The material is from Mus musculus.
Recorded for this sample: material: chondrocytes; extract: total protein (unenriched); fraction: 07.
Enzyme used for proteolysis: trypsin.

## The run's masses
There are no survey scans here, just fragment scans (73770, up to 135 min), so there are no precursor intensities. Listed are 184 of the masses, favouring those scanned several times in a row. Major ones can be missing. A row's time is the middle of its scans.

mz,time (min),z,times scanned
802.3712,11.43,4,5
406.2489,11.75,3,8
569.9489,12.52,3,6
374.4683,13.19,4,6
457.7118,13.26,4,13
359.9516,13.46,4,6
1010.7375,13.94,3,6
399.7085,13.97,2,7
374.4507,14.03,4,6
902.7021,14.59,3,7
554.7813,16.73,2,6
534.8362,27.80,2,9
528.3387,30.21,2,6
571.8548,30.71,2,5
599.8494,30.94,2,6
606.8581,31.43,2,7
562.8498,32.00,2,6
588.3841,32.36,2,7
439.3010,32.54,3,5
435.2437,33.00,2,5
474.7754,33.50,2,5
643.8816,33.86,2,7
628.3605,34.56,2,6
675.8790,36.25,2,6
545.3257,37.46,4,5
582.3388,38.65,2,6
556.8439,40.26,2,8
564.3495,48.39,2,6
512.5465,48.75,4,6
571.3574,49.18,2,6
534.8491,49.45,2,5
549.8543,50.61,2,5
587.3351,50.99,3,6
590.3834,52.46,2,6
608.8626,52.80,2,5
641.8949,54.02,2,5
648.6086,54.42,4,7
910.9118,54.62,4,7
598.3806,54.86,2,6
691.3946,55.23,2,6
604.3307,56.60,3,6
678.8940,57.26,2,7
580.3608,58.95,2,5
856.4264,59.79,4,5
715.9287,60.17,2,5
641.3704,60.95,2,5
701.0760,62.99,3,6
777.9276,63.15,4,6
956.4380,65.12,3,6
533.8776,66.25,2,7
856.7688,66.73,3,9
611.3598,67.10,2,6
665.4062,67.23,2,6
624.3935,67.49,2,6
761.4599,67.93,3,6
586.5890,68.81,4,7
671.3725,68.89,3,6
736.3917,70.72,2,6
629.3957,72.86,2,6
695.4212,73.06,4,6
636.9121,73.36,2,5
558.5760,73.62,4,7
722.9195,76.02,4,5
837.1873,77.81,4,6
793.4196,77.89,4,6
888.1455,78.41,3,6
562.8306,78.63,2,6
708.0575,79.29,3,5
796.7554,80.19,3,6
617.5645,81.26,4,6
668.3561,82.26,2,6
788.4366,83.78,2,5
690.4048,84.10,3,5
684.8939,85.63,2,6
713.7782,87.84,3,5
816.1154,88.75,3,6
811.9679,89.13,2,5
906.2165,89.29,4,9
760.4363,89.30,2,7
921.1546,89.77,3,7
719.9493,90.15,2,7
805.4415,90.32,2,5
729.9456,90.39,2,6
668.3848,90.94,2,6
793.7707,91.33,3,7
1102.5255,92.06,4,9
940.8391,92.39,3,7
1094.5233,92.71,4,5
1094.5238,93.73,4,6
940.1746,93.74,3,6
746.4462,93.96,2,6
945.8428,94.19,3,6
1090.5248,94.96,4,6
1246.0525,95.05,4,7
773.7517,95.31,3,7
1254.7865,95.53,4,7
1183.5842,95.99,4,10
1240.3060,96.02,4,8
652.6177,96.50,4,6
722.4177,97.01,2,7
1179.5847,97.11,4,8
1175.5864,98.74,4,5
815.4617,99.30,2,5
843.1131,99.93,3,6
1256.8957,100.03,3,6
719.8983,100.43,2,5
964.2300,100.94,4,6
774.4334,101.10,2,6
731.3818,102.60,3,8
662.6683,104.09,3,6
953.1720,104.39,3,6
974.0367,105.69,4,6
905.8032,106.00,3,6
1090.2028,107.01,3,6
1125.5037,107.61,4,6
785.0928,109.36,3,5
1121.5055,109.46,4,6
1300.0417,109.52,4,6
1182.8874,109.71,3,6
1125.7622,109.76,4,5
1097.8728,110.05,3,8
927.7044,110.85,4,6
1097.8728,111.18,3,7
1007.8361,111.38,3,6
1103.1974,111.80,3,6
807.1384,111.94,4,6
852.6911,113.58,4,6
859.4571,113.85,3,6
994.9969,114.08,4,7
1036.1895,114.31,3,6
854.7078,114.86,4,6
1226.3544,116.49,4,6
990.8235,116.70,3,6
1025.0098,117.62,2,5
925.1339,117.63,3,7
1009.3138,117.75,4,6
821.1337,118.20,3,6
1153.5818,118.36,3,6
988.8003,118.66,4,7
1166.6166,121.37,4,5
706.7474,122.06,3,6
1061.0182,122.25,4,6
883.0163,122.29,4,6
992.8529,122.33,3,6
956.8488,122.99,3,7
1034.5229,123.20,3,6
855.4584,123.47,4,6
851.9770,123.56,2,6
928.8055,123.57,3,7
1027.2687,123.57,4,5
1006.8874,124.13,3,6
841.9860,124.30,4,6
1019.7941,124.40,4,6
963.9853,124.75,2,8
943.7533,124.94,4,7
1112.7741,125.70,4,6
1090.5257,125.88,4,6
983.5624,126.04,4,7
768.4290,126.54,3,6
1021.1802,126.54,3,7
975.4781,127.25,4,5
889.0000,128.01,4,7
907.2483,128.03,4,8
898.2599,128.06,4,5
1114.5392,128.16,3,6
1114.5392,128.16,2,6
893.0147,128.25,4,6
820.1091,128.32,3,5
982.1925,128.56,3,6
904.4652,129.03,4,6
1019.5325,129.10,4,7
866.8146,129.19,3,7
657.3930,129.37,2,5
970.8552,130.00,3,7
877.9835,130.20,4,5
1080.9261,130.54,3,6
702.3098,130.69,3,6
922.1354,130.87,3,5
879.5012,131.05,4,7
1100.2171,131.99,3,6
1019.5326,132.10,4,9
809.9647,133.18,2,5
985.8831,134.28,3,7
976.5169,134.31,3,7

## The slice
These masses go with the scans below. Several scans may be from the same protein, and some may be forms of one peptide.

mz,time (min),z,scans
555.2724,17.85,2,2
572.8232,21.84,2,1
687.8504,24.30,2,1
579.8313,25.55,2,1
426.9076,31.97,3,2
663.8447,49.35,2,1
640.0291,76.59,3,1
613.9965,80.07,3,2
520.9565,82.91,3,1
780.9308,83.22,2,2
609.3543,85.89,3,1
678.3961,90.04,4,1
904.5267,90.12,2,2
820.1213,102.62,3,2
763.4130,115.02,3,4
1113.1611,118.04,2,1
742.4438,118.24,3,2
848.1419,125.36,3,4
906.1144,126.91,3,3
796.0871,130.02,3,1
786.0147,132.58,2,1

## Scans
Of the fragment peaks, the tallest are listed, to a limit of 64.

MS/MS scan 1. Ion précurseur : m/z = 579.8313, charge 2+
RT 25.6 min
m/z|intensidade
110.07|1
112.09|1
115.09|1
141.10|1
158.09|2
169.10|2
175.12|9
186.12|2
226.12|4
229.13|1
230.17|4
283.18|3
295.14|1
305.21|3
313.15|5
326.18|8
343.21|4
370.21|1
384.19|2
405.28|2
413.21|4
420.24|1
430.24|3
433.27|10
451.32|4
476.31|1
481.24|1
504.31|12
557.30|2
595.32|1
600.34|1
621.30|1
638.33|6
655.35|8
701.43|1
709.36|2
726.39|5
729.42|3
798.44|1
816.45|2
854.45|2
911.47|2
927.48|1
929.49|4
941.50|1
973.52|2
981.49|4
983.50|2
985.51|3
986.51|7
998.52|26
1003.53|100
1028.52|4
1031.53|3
Likeliest peptide: [TMTpro]-AGAGAPPSAR
Estimated probability: 40%
Other candidates: [TMTpro]-AAGGAPSPAR 20%; [TMTpro]-AAGGAPPSAR 15%; other 25%
Marked peaks (first sequence):
mz,ion
112.09,R-NH3 immonium
158.09,y1-NH3+
175.12,y1+
226.12,int(GAP)
229.13,y2-NH3+
305.21,whole tag
405.28,a2+
413.21,y4-NH3+
430.24,y4+
433.27,b2+
476.31,a3+
504.31,b3+
638.33,y7-NH3+
655.35,y7+
701.43,a6+
709.36,y8-NH3+
726.39,y8+
729.42,b6+

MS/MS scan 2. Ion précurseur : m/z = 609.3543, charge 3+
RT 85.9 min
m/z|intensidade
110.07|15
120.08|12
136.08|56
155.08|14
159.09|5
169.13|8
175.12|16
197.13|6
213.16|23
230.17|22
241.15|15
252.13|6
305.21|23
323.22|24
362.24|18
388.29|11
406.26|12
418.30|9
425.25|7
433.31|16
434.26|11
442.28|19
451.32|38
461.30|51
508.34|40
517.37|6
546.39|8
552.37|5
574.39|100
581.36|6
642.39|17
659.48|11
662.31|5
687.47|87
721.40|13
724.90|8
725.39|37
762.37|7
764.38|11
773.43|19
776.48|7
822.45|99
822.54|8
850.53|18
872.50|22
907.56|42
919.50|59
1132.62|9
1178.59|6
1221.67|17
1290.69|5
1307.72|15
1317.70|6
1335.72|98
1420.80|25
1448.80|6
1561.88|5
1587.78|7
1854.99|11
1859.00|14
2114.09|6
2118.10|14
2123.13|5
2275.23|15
Likeliest peptide: [TMTpro]-GVLLYGPPGC[Carbamidomethyl]GK[TMTpro]
Estimated probability: 99%
From: Outer mitochondrial transmembrane helix translocase (Atad1, Q9D5T0)
Marked peaks:
mz,ion
136.08,Y immonium
155.08,int(GP)
213.16,int(VL)
252.13,int(GPP)
305.21,whole tag
362.24,b1+
433.31,a2+
451.32,y1+
461.30,b2+
508.34,y2+
546.39,a3+
574.39,b3+
659.48,a4+
687.47,b4+
725.39,y4+
822.45,y5+
822.54,a5+
850.53,b5+
907.56,b6+
919.50,y6+

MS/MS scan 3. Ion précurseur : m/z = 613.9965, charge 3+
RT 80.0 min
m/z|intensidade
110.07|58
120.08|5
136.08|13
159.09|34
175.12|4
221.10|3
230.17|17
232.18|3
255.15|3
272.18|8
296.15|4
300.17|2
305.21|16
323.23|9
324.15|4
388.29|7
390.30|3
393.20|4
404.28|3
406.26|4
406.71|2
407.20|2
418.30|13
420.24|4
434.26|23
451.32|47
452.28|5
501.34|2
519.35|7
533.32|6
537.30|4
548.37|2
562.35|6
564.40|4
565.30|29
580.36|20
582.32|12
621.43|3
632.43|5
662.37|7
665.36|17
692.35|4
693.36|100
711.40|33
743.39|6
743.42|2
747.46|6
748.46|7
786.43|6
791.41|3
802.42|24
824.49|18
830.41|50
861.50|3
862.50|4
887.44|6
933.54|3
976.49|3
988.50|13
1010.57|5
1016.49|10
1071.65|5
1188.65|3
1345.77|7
Likeliest peptide: [TMTpro]-EMQHWIMEK[TMTpro]
Estimated probability: 99%
From: 45 kDa calcium-binding protein (Sdf4, Q61112)
Marked peaks:
mz,ion
110.07,H immonium
159.09,W immonium
272.18,int(WI-CO)
296.15,int(HW-CO)
300.17,int(WI)
305.21,whole tag
324.15,int(HW)
406.26,a1+
406.71,b4-H2O++
407.20,b4-NH3++
434.26,b1+
451.32,y1+
537.30,a2+
562.35,y2-H2O+
565.30,b2+
580.36,y2+
665.36,a3+
693.36,b3+
711.40,y3+
802.42,a4+
824.49,y4+
830.41,b4+
988.50,a5+
1010.57,y5+
1016.49,b5+

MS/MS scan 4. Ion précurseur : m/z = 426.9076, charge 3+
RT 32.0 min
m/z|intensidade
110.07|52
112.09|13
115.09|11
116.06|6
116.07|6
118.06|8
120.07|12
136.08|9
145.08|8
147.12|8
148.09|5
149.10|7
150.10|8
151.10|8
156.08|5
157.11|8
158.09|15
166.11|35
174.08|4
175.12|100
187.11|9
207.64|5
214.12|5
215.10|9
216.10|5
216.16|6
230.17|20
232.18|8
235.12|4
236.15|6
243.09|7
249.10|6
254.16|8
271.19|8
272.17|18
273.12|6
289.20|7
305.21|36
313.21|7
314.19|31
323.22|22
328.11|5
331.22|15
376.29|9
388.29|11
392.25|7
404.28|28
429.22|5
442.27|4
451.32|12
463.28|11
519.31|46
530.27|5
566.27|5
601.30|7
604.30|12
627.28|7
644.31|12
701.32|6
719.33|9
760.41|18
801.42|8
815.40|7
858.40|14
Likeliest peptide: [TMTpro]-VDVNTDRR
Estimated probability: 95%
From: 45 kDa calcium-binding protein (Sdf4, Q61112)
Marked peaks:
mz,ion
112.09,R-NH3 immonium
157.11,y1-H2O+
158.09,y1-NH3+
166.11,y2++
175.12,y1+
187.11,int(DV-CO)
214.12,int(VN)
215.10,int(DV)
216.10,int(NT)
305.21,whole tag
313.21,y2-H2O+
314.19,y2-NH3+
331.22,y2+
376.29,a1+
404.28,b1+
429.22,y3-NH3+
519.31,b2+
530.27,y4-NH3+
644.31,y5-NH3+
760.41,y6+
858.40,y7-NH3+

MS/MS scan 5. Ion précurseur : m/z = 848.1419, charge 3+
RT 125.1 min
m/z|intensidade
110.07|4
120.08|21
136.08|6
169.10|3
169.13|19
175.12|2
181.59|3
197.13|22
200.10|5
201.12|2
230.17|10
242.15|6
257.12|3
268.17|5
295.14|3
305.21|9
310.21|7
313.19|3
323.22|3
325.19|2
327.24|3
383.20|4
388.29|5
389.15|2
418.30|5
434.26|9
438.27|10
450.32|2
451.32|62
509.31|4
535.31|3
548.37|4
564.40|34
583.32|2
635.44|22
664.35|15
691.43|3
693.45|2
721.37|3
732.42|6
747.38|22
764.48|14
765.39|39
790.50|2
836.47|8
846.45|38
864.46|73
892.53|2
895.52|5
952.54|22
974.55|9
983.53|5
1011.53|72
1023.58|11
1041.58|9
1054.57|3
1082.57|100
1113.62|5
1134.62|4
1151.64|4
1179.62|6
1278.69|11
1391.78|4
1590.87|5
Likeliest peptide: [TMTpro]-ETETVFAPVIQAGMEALK[TMTpro]
Estimated probability: 99%
From: SEC24 homolog C, COPII coat complex component (Sec24c, G3X972)
Marked peaks:
mz,ion
120.08,F immonium
169.10,int(AP)
169.13,int(PV-CO)
197.13,int(PV)
200.10,int(QA)
201.12,int(TV)
242.15,int(IQ)
257.12,int(QAG)
268.17,int(APV)
305.21,whole tag
310.21,int(PVI)
313.19,int(IQA)
389.15,int(AGME)
434.26,b1+
438.27,int(PVIQ)
451.32,y1+
509.31,int(PVIQA)
535.31,b2+
564.40,y2+
635.44,y3+
664.35,b3+
747.38,b4-H2O+
764.48,y4+
765.39,b4+
836.47,a5+
846.45,b5-H2O+
864.46,b5+
895.52,y5+
952.54,y6+
983.53,a6+
1011.53,b6+
1023.58,y7+
1054.57,a7+
1082.57,b7+
1134.62,y8-NH3+
1151.64,y8+
1179.62,b8+
1278.69,b9+
1391.78,b10+
1590.87,b12+

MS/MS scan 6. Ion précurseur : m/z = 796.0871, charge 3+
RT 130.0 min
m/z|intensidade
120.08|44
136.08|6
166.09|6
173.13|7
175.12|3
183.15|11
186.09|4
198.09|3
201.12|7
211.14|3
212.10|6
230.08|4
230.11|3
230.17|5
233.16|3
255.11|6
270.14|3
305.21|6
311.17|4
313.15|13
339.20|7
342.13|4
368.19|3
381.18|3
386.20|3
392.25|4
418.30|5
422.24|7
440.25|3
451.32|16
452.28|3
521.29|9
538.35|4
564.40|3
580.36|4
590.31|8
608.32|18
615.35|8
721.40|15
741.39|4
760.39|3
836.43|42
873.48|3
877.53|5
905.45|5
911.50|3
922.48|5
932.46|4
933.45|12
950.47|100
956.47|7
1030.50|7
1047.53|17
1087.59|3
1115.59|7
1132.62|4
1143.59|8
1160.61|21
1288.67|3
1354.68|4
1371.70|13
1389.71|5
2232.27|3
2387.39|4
Likeliest peptide: [TMTpro]-SESLDNPIQTVSLGQSLFF
Estimated probability: 99%
From: BOS complex subunit NOMO1 (Nomo1, Q6GQT9)
Marked peaks:
mz,ion
120.08,F immonium
166.09,y1+
173.13,int(SL-CO)
183.15,int(PI-CO)
186.09,int(GQ)
201.12,int(SL)
211.14,int(PI)
212.10,int(NP)
230.08,int(DN)
230.11,int(QT)
305.21,whole tag
313.15,y2+
339.20,int(PIQ)
386.20,int(SLGQ)
392.25,b1+
440.25,int(PIQT)
521.29,b2+
590.31,b3-H2O+
608.32,b3+
721.40,b4+
836.43,b5+
922.48,a6+
932.46,b6-H2O+
933.45,b6-NH3+
950.47,b6+
1030.50,b7-NH3+
1047.53,b7+
1132.62,a8+
1143.59,b8-NH3+
1160.61,b8+
1288.67,b9+
1371.70,b10-H2O+
1389.71,b10+

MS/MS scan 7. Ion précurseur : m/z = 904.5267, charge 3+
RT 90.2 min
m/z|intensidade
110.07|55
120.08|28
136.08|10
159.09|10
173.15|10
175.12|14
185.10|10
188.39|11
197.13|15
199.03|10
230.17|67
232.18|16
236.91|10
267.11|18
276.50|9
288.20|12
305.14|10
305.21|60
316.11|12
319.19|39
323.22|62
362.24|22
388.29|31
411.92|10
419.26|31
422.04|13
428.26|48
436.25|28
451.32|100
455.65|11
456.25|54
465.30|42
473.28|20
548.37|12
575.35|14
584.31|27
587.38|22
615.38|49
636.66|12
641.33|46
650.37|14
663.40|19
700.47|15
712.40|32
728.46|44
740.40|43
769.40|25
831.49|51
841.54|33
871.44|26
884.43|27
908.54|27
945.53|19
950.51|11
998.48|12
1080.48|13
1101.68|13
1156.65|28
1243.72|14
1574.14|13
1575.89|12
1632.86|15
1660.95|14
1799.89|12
Likeliest peptide: [TMTpro]-GGPVILADEIK[TMTpro]NPAM[Oxidation]EK[TMTpro] via the M+1 peak
Estimated probability: 90%
Other candidates: [TMTpro]-GGPVILADEIK[TMTpro]NP[Oxidation]AMEK[TMTpro] via the M+1 peak 5%
From: Arfaptin-1 (Arfip1, G5E8V9)
Marked peaks (first sequence):
mz,ion
305.21,whole tag
316.11,int(ADE)
362.24,b1+
419.26,b2+
451.32,y1+
587.38,a4+
615.38,b4+
663.40,y3-CH4SO+
700.47,a5+
728.46,b5+
831.49,y5-CH4SO+
841.54,b6+
908.54,b12++
945.53,y6-CH4SO+
1156.65,b9+

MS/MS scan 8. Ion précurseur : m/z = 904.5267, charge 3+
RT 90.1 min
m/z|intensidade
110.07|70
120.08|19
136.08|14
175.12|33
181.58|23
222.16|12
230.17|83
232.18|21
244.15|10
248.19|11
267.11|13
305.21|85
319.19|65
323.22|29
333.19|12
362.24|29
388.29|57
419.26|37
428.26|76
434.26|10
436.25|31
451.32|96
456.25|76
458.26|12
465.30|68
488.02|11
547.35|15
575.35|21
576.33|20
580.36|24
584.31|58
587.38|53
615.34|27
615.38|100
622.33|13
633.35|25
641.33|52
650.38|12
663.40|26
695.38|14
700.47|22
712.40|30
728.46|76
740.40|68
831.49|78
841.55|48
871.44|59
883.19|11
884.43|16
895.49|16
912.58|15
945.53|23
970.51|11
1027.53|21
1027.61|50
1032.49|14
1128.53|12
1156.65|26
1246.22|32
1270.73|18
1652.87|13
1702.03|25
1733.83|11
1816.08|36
Likeliest peptide: [TMTpro]-GGPVILADEIK[TMTpro]NPAM[Oxidation]EK[TMTpro] via the M+1 peak
Estimated probability: 90%
Other candidates: [TMTpro]-GGPVILADEIK[TMTpro]NP[Oxidation]AMEK[TMTpro] via the M+1 peak 5%
From: Arfaptin-1 (Arfip1, G5E8V9)
Marked peaks (first sequence):
mz,ion
305.21,whole tag
362.24,b1+
419.26,b2+
451.32,y1+
580.36,y2+
587.38,a4+
615.38,b4+
663.40,y3-CH4SO+
700.47,a5+
728.46,b5+
831.49,y5-CH4SO+
841.55,b6+
895.49,y5+
912.58,b7+
945.53,y6-CH4SO+
1027.61,b8+
1156.65,b9+
1702.03,b11+
1816.08,b12+

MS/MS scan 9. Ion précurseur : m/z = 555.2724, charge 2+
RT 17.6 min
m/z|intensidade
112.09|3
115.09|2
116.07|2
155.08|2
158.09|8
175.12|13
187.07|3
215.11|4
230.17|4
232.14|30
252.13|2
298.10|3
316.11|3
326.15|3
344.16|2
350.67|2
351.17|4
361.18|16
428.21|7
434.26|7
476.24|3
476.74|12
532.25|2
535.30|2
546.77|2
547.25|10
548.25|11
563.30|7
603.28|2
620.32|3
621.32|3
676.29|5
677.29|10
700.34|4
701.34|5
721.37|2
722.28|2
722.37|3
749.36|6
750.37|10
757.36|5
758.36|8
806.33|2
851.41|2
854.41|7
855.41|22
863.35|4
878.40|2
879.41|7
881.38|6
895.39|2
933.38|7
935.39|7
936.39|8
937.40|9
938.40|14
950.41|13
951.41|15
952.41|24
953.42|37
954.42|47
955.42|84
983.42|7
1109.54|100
Likeliest peptide: [TMTpro]-EEGEEGR
Estimated probability: 99%
From: BOS complex subunit NOMO1 (Nomo1, Q6GQT9)
Marked peaks:
mz,ion
112.09,R-NH3 immonium
158.09,y1-NH3+
175.12,y1+
215.11,y2-NH3+
232.14,y2+
344.16,y3-NH3+
361.18,y3+
434.26,b1+
535.30,a2+
547.25,y5+
563.30,b2+
620.32,b3+
676.29,y6+
721.37,a4+
749.36,b4+
878.40,b5+
1109.54,parent+

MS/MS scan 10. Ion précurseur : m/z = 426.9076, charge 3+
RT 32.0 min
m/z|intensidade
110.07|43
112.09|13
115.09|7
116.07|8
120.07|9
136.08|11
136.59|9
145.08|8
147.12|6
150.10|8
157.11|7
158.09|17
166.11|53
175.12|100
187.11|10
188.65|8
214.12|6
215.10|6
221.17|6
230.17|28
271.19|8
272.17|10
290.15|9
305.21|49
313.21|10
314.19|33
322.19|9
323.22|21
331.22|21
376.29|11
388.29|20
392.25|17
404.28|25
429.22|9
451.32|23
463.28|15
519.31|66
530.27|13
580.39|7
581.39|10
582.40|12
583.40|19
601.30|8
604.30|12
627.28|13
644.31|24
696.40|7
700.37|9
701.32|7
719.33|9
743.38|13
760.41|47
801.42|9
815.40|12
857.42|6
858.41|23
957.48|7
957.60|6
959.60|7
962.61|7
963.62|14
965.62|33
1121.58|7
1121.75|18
Same precursor as scan 4 and at about the same time. The peaks in common include that scan's b1+, b2+, y1+, y2+, y2++ and y6+.
Likeliest peptide: [TMTpro]-VDVNTDRR
Estimated probability: 95%
From: 45 kDa calcium-binding protein (Sdf4, Q61112)
Marked peaks:
mz,ion
112.09,R-NH3 immonium
157.11,y1-H2O+
158.09,y1-NH3+
166.11,y2++
175.12,y1+
187.11,int(DV-CO)
214.12,int(VN)
215.10,int(DV)
305.21,whole tag
313.21,y2-H2O+
314.19,y2-NH3+
331.22,y2+
376.29,a1+
404.28,b1+
429.22,y3-NH3+
519.31,b2+
530.27,y4-NH3+
644.31,y5-NH3+
743.38,y6-NH3+
760.41,y6+
857.42,y7-H2O+
858.41,y7-NH3+

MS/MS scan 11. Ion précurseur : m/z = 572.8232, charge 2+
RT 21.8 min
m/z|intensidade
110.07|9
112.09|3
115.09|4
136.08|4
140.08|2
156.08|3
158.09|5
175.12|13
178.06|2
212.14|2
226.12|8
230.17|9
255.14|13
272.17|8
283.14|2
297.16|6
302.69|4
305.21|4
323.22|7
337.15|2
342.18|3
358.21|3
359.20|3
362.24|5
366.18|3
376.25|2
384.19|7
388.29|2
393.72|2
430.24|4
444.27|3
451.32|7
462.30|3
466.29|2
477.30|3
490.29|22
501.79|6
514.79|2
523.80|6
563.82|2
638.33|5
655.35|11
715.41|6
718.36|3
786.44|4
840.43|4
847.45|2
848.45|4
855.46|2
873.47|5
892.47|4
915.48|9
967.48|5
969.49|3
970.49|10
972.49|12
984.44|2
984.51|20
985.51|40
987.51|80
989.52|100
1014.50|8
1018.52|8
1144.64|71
Likeliest peptide: [TMTpro]-GQPQASPR
Estimated probability: 99%
From: Growth factor receptor-bound protein 10 (Grb10, Q60760)
Marked peaks:
mz,ion
112.09,R-NH3 immonium
158.09,y1-NH3+
175.12,y1+
255.14,y2-NH3+
272.17,y2+
305.21,whole tag
342.18,y3-NH3+
359.20,y3+
362.24,b1+
430.24,y4+
462.30,a2+
490.29,b2+
563.82,parent-H2O++
638.33,y6-NH3+
655.35,y6+
715.41,b4+
786.44,b5+
855.46,b6-H2O+
873.47,b6+
1144.64,parent+

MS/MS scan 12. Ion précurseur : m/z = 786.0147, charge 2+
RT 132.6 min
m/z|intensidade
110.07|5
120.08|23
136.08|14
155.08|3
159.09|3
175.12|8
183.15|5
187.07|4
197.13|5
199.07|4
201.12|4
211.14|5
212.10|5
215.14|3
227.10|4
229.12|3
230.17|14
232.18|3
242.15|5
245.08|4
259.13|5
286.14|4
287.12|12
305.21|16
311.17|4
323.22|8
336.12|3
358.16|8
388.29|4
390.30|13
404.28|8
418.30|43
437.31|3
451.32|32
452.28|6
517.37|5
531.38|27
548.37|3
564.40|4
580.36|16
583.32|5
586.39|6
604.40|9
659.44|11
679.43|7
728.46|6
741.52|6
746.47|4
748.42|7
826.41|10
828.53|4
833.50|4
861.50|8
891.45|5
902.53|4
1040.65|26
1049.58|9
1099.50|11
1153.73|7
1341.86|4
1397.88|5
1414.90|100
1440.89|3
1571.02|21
Likeliest peptide: [TMTpro]-LIPLLLQLTSR
Estimated probability: 90%
From: BOS complex subunit NOMO1 (Nomo1, Q6GQT9)
Marked peaks:
mz,ion
175.12,y1+
305.21,whole tag
390.30,a1+
418.30,b1+
437.31,int(IPLL)
531.38,b2+
741.52,b4+
1040.65,y9+
1153.73,y10+
1571.02,parent+

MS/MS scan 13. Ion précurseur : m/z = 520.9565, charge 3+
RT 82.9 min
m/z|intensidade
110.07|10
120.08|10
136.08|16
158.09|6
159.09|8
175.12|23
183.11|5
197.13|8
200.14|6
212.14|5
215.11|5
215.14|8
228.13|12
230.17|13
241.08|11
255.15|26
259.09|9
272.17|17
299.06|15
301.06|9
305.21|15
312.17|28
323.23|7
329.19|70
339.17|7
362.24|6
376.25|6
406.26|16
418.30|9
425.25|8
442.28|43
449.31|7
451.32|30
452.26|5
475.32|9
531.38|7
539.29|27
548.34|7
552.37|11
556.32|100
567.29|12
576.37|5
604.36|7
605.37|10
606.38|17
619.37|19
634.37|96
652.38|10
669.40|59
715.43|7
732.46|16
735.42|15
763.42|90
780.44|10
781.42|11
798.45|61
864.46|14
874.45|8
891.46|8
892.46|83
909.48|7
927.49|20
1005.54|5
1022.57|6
Likeliest peptide: [TMTpro]-TDLEELNLGPR
Estimated probability: 99%
From: Arfaptin-1 (Arfip1, G5E8V9)
Marked peaks:
mz,ion
158.09,y1-NH3+
175.12,y1+
200.14,int(LN-CO)
228.13,int(LN)
241.08,int(EE-H2O)
255.15,y2-NH3+
259.09,int(EE)
272.17,y2+
305.21,whole tag
312.17,y3-NH3+
329.19,y3+
406.26,b1+
425.25,y4-NH3+
442.28,y4+
539.29,y5-NH3+
556.32,y5+
606.38,a3+
634.37,b3+
652.38,y6-NH3+
669.40,y6+
735.42,a4+
763.42,b4+
780.44,y7-H2O+
781.42,y7-NH3+
798.45,y7+
864.46,a5+
874.45,b5-H2O+
892.46,b5+
909.48,y8-H2O+
927.49,y8+
1005.54,b6+
1022.57,y9-H2O+

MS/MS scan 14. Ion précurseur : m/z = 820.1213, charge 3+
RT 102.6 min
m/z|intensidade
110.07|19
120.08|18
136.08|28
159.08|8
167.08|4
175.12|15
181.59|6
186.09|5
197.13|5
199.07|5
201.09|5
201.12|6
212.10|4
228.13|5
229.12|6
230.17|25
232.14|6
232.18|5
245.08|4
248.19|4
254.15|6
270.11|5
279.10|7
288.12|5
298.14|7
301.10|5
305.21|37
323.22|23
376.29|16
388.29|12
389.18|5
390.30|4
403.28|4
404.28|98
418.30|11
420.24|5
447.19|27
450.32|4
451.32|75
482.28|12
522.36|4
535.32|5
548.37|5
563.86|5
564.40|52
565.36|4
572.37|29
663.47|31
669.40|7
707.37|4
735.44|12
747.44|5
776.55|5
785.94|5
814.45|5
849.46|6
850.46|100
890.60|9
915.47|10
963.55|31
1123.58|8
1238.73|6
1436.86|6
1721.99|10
Likeliest peptide: [TMTpro]-VPAYDLC[Carbamidomethyl]SAESANLVLK[TMTpro]
Estimated probability: 99%
From: von Willebrand factor A domain-containing protein 5A (Vwa5a, Q99KC8)
Marked peaks:
mz,ion
136.08,Y immonium
159.08,int(SA)
186.09,int(AN)
201.09,int(AE)
201.12,int(DL-CO)
228.13,int(NL)
229.12,int(DL)
270.11,int(SAE-H2O)
279.10,int(YD)
288.12,int(SAE)
305.21,whole tag
376.29,a1+
404.28,b1+
447.19,int(PAYD)
451.32,y1+
564.40,y2+
572.37,b3+
663.47,y3+
735.44,b4+
776.55,y4+
814.45,parent-NH3+++
850.46,b5+
890.60,y5+
963.55,b6+
1123.58,b7+

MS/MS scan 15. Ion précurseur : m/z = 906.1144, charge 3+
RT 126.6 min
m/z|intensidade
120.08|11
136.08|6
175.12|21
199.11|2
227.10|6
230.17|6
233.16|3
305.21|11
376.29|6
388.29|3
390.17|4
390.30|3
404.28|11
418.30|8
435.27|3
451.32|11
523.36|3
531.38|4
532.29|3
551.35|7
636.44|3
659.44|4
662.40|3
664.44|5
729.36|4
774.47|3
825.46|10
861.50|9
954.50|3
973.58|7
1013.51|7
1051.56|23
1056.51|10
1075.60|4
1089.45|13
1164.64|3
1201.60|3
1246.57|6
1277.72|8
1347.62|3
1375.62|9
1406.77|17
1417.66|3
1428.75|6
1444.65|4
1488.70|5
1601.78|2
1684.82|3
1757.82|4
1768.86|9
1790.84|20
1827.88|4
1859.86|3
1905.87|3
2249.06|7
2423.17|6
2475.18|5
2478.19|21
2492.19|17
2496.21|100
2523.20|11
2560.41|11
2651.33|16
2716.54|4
Likeliest peptide: [TMTpro]-VFIM[Oxidation]DSC[Carbamidomethyl]DELIPEYLNFIR, carrying a sodium ion in place of a proton (+21.982 Da) at an undetermined site
Estimated probability: 90%
From: Heat shock protein HSP 90-beta (Hsp90ab1, P11499)
Marked peaks:
mz,ion
120.08,F immonium
136.08,Y immonium
175.12,y1+
305.21,whole tag
376.29,a1+
390.17,int(PEY)
404.28,b1+
435.27,y3+
523.36,a2+
532.29,y4-NH3+
551.35,b2+
636.44,a3+
662.40,y5+
664.44,b3+
825.46,y6+
954.50,y7+
1051.56,y8+
1164.64,y9+
1246.57,b8-CH4SO+
1277.72,y10+
1375.62,b9-CH4SO+
1406.77,y11+
1488.70,b10-CH4SO+
1601.78,b11-CH4SO+
1790.84,y14+
1827.88,b13-CH4SO+
1905.87,y15+
2249.06,y18-CH4SO+

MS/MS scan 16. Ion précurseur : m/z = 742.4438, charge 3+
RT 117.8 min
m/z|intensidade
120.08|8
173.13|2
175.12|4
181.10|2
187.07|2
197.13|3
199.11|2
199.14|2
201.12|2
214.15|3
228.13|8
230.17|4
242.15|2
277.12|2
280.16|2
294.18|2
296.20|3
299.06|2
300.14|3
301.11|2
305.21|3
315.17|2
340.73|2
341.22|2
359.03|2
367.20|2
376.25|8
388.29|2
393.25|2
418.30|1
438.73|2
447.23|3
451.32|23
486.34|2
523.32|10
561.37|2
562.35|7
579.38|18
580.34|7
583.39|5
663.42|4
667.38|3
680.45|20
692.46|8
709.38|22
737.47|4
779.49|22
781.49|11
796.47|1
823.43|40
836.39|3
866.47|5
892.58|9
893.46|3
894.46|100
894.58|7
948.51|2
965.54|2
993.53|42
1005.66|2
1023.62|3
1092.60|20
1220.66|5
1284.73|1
Likeliest peptide: [TMTpro]-AFGENAVVQLISLQK[TMTpro]
Estimated probability: 99%
From: von Willebrand factor A domain-containing protein 5A (Vwa5a, Q99KC8)
Marked peaks:
mz,ion
120.08,F immonium
173.13,int(IS-CO)
187.07,int(GE)
199.14,int(VV)
201.12,int(IS)
214.15,int(QL-CO)
228.13,int(VQ)
242.15,int(QL)
301.11,int(GEN)
305.21,whole tag
341.22,int(VQL)
376.25,b1+
451.32,y1+
523.32,b2+
561.37,y2-H2O+
562.35,y2-NH3+
579.38,y2+
580.34,b3+
692.46,y3+
709.38,b4+
779.49,y4+
823.43,b5+
866.47,a6+
892.58,y5+
894.46,b6+
965.54,a7+
993.53,b7+
1005.66,y6+
1092.60,b8+
1220.66,b9+

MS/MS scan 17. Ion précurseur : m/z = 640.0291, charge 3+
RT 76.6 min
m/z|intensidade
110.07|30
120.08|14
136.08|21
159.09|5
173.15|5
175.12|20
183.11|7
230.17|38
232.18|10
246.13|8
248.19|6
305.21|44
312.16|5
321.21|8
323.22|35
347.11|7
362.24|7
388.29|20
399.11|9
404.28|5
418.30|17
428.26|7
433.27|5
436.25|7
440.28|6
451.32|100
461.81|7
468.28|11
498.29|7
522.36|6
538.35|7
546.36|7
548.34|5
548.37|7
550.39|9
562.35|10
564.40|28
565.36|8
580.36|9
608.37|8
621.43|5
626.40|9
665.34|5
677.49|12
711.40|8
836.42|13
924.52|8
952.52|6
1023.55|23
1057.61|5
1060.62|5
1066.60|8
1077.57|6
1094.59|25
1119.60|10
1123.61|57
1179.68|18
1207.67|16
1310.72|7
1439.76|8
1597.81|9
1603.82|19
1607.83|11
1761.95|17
Likeliest peptide: [TMTpro]-YRDNVAALMEK[TMTpro]
Estimated probability: 99%
From: Serine/threonine-protein kinase VRK1 (Vrk1, Q80X41)
Marked peaks:
mz,ion
136.08,Y immonium
305.21,whole tag
440.28,a1+
451.32,y1+
468.28,b1+
562.35,y2-H2O+
580.36,y2+
711.40,y3+
836.42,b4-NH3+
924.52,a5+
952.52,b5+
1023.55,b6+
1066.60,a7+
1077.57,b7-NH3+
1094.59,b7+
1179.68,y8+
1207.67,b8+

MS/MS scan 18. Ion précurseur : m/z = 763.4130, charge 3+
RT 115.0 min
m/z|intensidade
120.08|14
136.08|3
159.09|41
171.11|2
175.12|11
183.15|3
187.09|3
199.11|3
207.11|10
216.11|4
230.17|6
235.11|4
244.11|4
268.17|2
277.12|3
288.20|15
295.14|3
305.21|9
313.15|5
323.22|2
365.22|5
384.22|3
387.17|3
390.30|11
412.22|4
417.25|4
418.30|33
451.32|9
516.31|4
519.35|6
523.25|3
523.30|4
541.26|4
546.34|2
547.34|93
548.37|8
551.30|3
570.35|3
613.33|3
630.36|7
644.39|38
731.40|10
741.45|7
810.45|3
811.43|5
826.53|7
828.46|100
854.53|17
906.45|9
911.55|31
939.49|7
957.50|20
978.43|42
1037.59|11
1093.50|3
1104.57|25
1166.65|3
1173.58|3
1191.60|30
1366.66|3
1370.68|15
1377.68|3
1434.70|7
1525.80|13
Likeliest peptide: [TMTpro]-IEPPLGWSFEPTNVELR
Estimated probability: 99%
From: BOS complex subunit NOMO1 (Nomo1, Q6GQT9)
Marked peaks:
mz,ion
120.08,F immonium
159.09,W immonium
171.11,int(LG)
175.12,y1+
199.11,int(PT)
207.11,int(SF-CO)
216.11,int(GW-CO)
235.11,int(SF)
244.11,int(GW)
268.17,int(PLG)
277.12,int(FE)
288.20,y2+
295.14,int(PTN-H2O)
305.21,whole tag
313.15,int(PTN)
365.22,int(PPLG)
390.30,a1+
412.22,int(PTNV)
417.25,y3+
418.30,b1+
516.31,y4+
519.35,a2+
541.26,int(PTNVE)
547.34,b2+
551.30,int(PPLGW)
613.33,y5-NH3+
630.36,y5+
644.39,b3+
731.40,y6+
741.45,b4+
810.45,y7-H2O+
811.43,y7-NH3+
826.53,a5+
828.46,y7+
854.53,b5+
911.55,b6+
939.49,y8-H2O+
957.50,y8+
1104.57,y9+
1166.65,b8-H2O+
1173.58,y10-H2O+
1191.60,y10+
1377.68,y11+
1434.70,y12+

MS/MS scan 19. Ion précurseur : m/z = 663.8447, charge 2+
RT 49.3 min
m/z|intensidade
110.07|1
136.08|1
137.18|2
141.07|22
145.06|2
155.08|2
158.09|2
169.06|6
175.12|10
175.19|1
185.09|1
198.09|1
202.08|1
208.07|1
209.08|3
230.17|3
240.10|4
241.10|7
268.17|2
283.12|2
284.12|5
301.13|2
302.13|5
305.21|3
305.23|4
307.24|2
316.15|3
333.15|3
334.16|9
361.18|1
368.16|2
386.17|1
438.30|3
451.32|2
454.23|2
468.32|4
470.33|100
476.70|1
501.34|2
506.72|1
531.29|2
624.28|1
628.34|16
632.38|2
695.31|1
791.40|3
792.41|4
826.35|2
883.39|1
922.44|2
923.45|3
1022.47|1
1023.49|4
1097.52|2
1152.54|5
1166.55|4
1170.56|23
Likeliest peptide: [TMTpro]-PVMAGSSSMR
Estimated probability: 75%
Other candidates: other 25%
From: von Willebrand factor A domain-containing protein 5A (Vwa5a, Q99KC8), if the peptide is right
Marked peaks:
mz,ion
158.09,y1-NH3+
175.12,y1+
305.21,whole tag
501.34,b2+
624.28,y6+
632.38,b3+
695.31,y7+
826.35,y8+

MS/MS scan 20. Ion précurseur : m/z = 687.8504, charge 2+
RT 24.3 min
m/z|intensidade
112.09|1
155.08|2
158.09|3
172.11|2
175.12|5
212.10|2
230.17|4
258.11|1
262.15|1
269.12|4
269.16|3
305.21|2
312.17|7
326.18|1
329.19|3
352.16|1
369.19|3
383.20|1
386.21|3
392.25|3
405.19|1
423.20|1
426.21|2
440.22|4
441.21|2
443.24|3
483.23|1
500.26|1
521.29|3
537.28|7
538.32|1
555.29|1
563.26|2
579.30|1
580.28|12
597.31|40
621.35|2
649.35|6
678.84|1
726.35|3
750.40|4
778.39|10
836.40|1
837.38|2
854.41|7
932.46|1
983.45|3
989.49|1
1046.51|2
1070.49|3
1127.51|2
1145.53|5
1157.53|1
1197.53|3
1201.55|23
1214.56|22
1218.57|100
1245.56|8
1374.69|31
Likeliest peptide: [TMTpro]-SEQEPGGGPGR
Estimated probability: 99%
From: Bromodomain-containing protein 1 (Brd1, G5E8P1)
Marked peaks:
mz,ion
112.09,R-NH3 immonium
158.09,y1-NH3+
175.12,y1+
212.10,int(PGG)
269.12,int(PGGG)
305.21,whole tag
312.17,y3-NH3+
329.19,y3+
369.19,y4-NH3+
386.21,y4+
392.25,b1+
423.20,int(PGGGPG)
426.21,y5-NH3+
443.24,y5+
483.23,y6-NH3+
500.26,y6+
521.29,b2+
580.28,y7-NH3+
597.31,y7+
621.35,a3+
649.35,b3+
678.84,parent-H2O++
726.35,y8+
750.40,a4+
778.39,b4+
836.40,y9-H2O+
837.38,y9-NH3+
854.41,y9+
932.46,b6+
983.45,y10+
989.49,b7+
1046.51,b8+
1374.69,parent+

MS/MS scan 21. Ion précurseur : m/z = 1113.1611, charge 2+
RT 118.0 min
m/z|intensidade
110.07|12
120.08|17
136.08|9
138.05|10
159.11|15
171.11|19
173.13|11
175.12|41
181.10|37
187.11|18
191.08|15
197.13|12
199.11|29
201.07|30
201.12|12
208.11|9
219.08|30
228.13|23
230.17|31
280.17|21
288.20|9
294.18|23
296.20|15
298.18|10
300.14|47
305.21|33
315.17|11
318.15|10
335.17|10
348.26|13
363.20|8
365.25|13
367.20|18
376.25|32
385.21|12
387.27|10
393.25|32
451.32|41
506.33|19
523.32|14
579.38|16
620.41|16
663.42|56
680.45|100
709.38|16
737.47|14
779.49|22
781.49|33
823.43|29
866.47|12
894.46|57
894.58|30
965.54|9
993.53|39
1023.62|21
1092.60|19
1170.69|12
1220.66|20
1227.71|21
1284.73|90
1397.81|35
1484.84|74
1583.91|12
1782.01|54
The same neutral mass as scan 16, at another charge and at about the same time. The peaks in common include scan 16's b5+, b6+, b7+, b8+, b9+, y1+, y2+ and y4+.
Likeliest peptide: [TMTpro]-AFGENAVVQLISLQK[TMTpro]
Estimated probability: 99%
From: von Willebrand factor A domain-containing protein 5A (Vwa5a, Q99KC8)
Marked peaks:
mz,ion
120.08,F immonium
305.21,whole tag
348.26,a1+
376.25,b1+
451.32,y1+
523.32,b2+
579.38,y2+
709.38,b4+
779.49,y4+
823.43,b5+
866.47,a6+
894.46,b6+
965.54,a7+
993.53,b7+
1092.60,b8+
1220.66,b9+

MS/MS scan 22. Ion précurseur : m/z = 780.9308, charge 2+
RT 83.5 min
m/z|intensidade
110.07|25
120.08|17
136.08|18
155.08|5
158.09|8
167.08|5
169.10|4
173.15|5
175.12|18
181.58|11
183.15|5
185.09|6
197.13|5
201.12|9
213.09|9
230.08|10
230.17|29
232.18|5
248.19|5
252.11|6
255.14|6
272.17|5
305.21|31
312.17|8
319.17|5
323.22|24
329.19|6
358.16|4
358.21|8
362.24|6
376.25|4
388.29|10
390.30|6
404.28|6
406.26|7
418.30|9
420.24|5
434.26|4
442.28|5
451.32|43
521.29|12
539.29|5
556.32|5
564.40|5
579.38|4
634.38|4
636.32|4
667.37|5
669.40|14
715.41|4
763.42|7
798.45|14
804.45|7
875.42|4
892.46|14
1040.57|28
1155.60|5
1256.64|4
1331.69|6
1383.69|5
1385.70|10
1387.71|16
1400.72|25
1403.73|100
The same neutral mass as scan 13, at another charge. The peaks in common include scan 13's b5+, y1+, y2+, y3+, y4+, y5+, y6+ and y7+.
Likeliest peptide: [TMTpro]-TDLEELNLGPR
Estimated probability: 99%
From: Arfaptin-1 (Arfip1, G5E8V9)
Marked peaks:
mz,ion
158.09,y1-NH3+
175.12,y1+
255.14,y2-NH3+
272.17,y2+
305.21,whole tag
312.17,y3-NH3+
329.19,y3+
358.16,int(DLE)
406.26,b1+
442.28,y4+
521.29,b2+
539.29,y5-NH3+
556.32,y5+
634.38,b3+
669.40,y6+
763.42,b4+
798.45,y7+
892.46,b5+
1040.57,y9+
1155.60,y10+

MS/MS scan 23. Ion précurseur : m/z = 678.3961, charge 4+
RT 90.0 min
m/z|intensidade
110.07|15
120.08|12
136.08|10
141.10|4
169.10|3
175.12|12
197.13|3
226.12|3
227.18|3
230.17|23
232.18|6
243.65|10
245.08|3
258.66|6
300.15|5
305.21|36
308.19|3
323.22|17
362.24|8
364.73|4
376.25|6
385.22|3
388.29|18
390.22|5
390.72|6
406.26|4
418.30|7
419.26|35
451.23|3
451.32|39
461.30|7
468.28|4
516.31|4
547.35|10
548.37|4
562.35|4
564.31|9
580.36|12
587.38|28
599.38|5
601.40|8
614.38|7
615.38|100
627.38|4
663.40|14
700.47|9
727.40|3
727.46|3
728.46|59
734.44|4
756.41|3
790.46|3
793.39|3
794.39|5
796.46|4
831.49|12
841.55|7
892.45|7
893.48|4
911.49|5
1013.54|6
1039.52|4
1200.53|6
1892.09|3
Likeliest peptide: [TMTpro]-GGPVILADEIK[TMTpro]NPAM[Oxidation]EK[TMTpro]
Estimated probability: 99%
From: Arfaptin-1 (Arfip1, G5E8V9)
Marked peaks:
mz,ion
141.10,int(PA-CO)
169.10,int(PA)
197.13,int(PV)
227.18,int(IL)
245.08,int(DE)
300.15,int(LAD)
305.21,whole tag
362.24,b1+
419.26,b2+
451.32,y1+
516.31,b3+
547.35,int(K[TMTpro]N)
562.35,y2-H2O+
580.36,y2+
587.38,a4+
615.38,b4+
663.40,y3-CH4SO+
700.47,a5+
727.40,y3+
728.46,b5+
734.44,y4-CH4SO+
790.46,int(DEIK[TMTpro])
831.49,y5-CH4SO+
841.55,b6+

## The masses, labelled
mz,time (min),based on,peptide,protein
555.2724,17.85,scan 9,[TMTpro]-EEGEEGR,Nomo1
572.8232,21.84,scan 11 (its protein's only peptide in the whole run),[TMTpro]-GQPQASPR,Grb10 (rests on one peptide)
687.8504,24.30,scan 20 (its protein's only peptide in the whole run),[TMTpro]-SEQEPGGGPGR,Brd1 (rests on one peptide)
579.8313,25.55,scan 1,[TMTpro]-AGAGAPPSAR (only a guess),-
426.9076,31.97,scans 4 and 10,[TMTpro]-VDVNTDRR,Sdf4
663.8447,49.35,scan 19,[TMTpro]-PVMAGSSSMR (uncertain),"Vwa5a, if the peptide is right"
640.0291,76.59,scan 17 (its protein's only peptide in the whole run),[TMTpro]-YRDNVAALMEK[TMTpro],Vrk1 (rests on one peptide)
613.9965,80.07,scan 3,[TMTpro]-EMQHWIMEK[TMTpro],Sdf4
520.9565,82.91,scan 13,[TMTpro]-TDLEELNLGPR,Arfip1
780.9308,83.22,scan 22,[TMTpro]-TDLEELNLGPR,Arfip1
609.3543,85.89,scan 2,[TMTpro]-GVLLYGPPGC[Carbamidomethyl]GK[TMTpro],Atad1
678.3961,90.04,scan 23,[TMTpro]-GGPVILADEIK[TMTpro]NPAM[Oxidation]EK[TMTpro],Arfip1
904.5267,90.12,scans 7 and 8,[TMTpro]-GGPVILADEIK[TMTpro]NPAM[Oxidation]EK[TMTpro] via the M+1 peak (site uncertain),Arfip1
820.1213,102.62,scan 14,[TMTpro]-VPAYDLC[Carbamidomethyl]SAESANLVLK[TMTpro],Vwa5a
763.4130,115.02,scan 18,[TMTpro]-IEPPLGWSFEPTNVELR,Nomo1
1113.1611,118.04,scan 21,[TMTpro]-AFGENAVVQLISLQK[TMTpro],Vwa5a
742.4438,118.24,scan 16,[TMTpro]-AFGENAVVQLISLQK[TMTpro],Vwa5a
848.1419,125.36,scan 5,[TMTpro]-ETETVFAPVIQAGMEALK[TMTpro],Sec24c
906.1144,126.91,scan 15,"[TMTpro]-VFIM[Oxidation]DSC[Carbamidomethyl]DELIPEYLNFIR, carrying a sodium ion in place of a proton (+21.982 Da) at an undetermined site",Hsp90ab1
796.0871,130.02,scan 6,[TMTpro]-SESLDNPIQTVSLGQSLFF,Nomo1
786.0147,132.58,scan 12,[TMTpro]-LIPLLLQLTSR,Nomo1

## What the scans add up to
- Scans 3, 4 and 10: 2 peptides of 45 kDa calcium-binding protein (Sdf4, Q61112). These scans cover residues 109-116 and 121-129 of its 361 residues.
- Scans 6, 9, 12 and 18: 4 peptides of BOS complex subunit NOMO1 (Nomo1, Q6GQT9). These scans cover residues 84-100, 719-725, 1072-1090 and 1172-1182 of its 1214 residues.
- Scans 7, 8, 13, 22 and 23: 2 peptides of Arfaptin-1 (Arfip1, G5E8V9). These scans cover residues 108-124 and 272-282 of its 373 residues.
- Scans 14, 16 and 21: 2 peptides of von Willebrand factor A domain-containing protein 5A (Vwa5a, Q99KC8). These scans cover residues 639-655 and 682-696 of its 793 residues. Scan 19 may belong here too.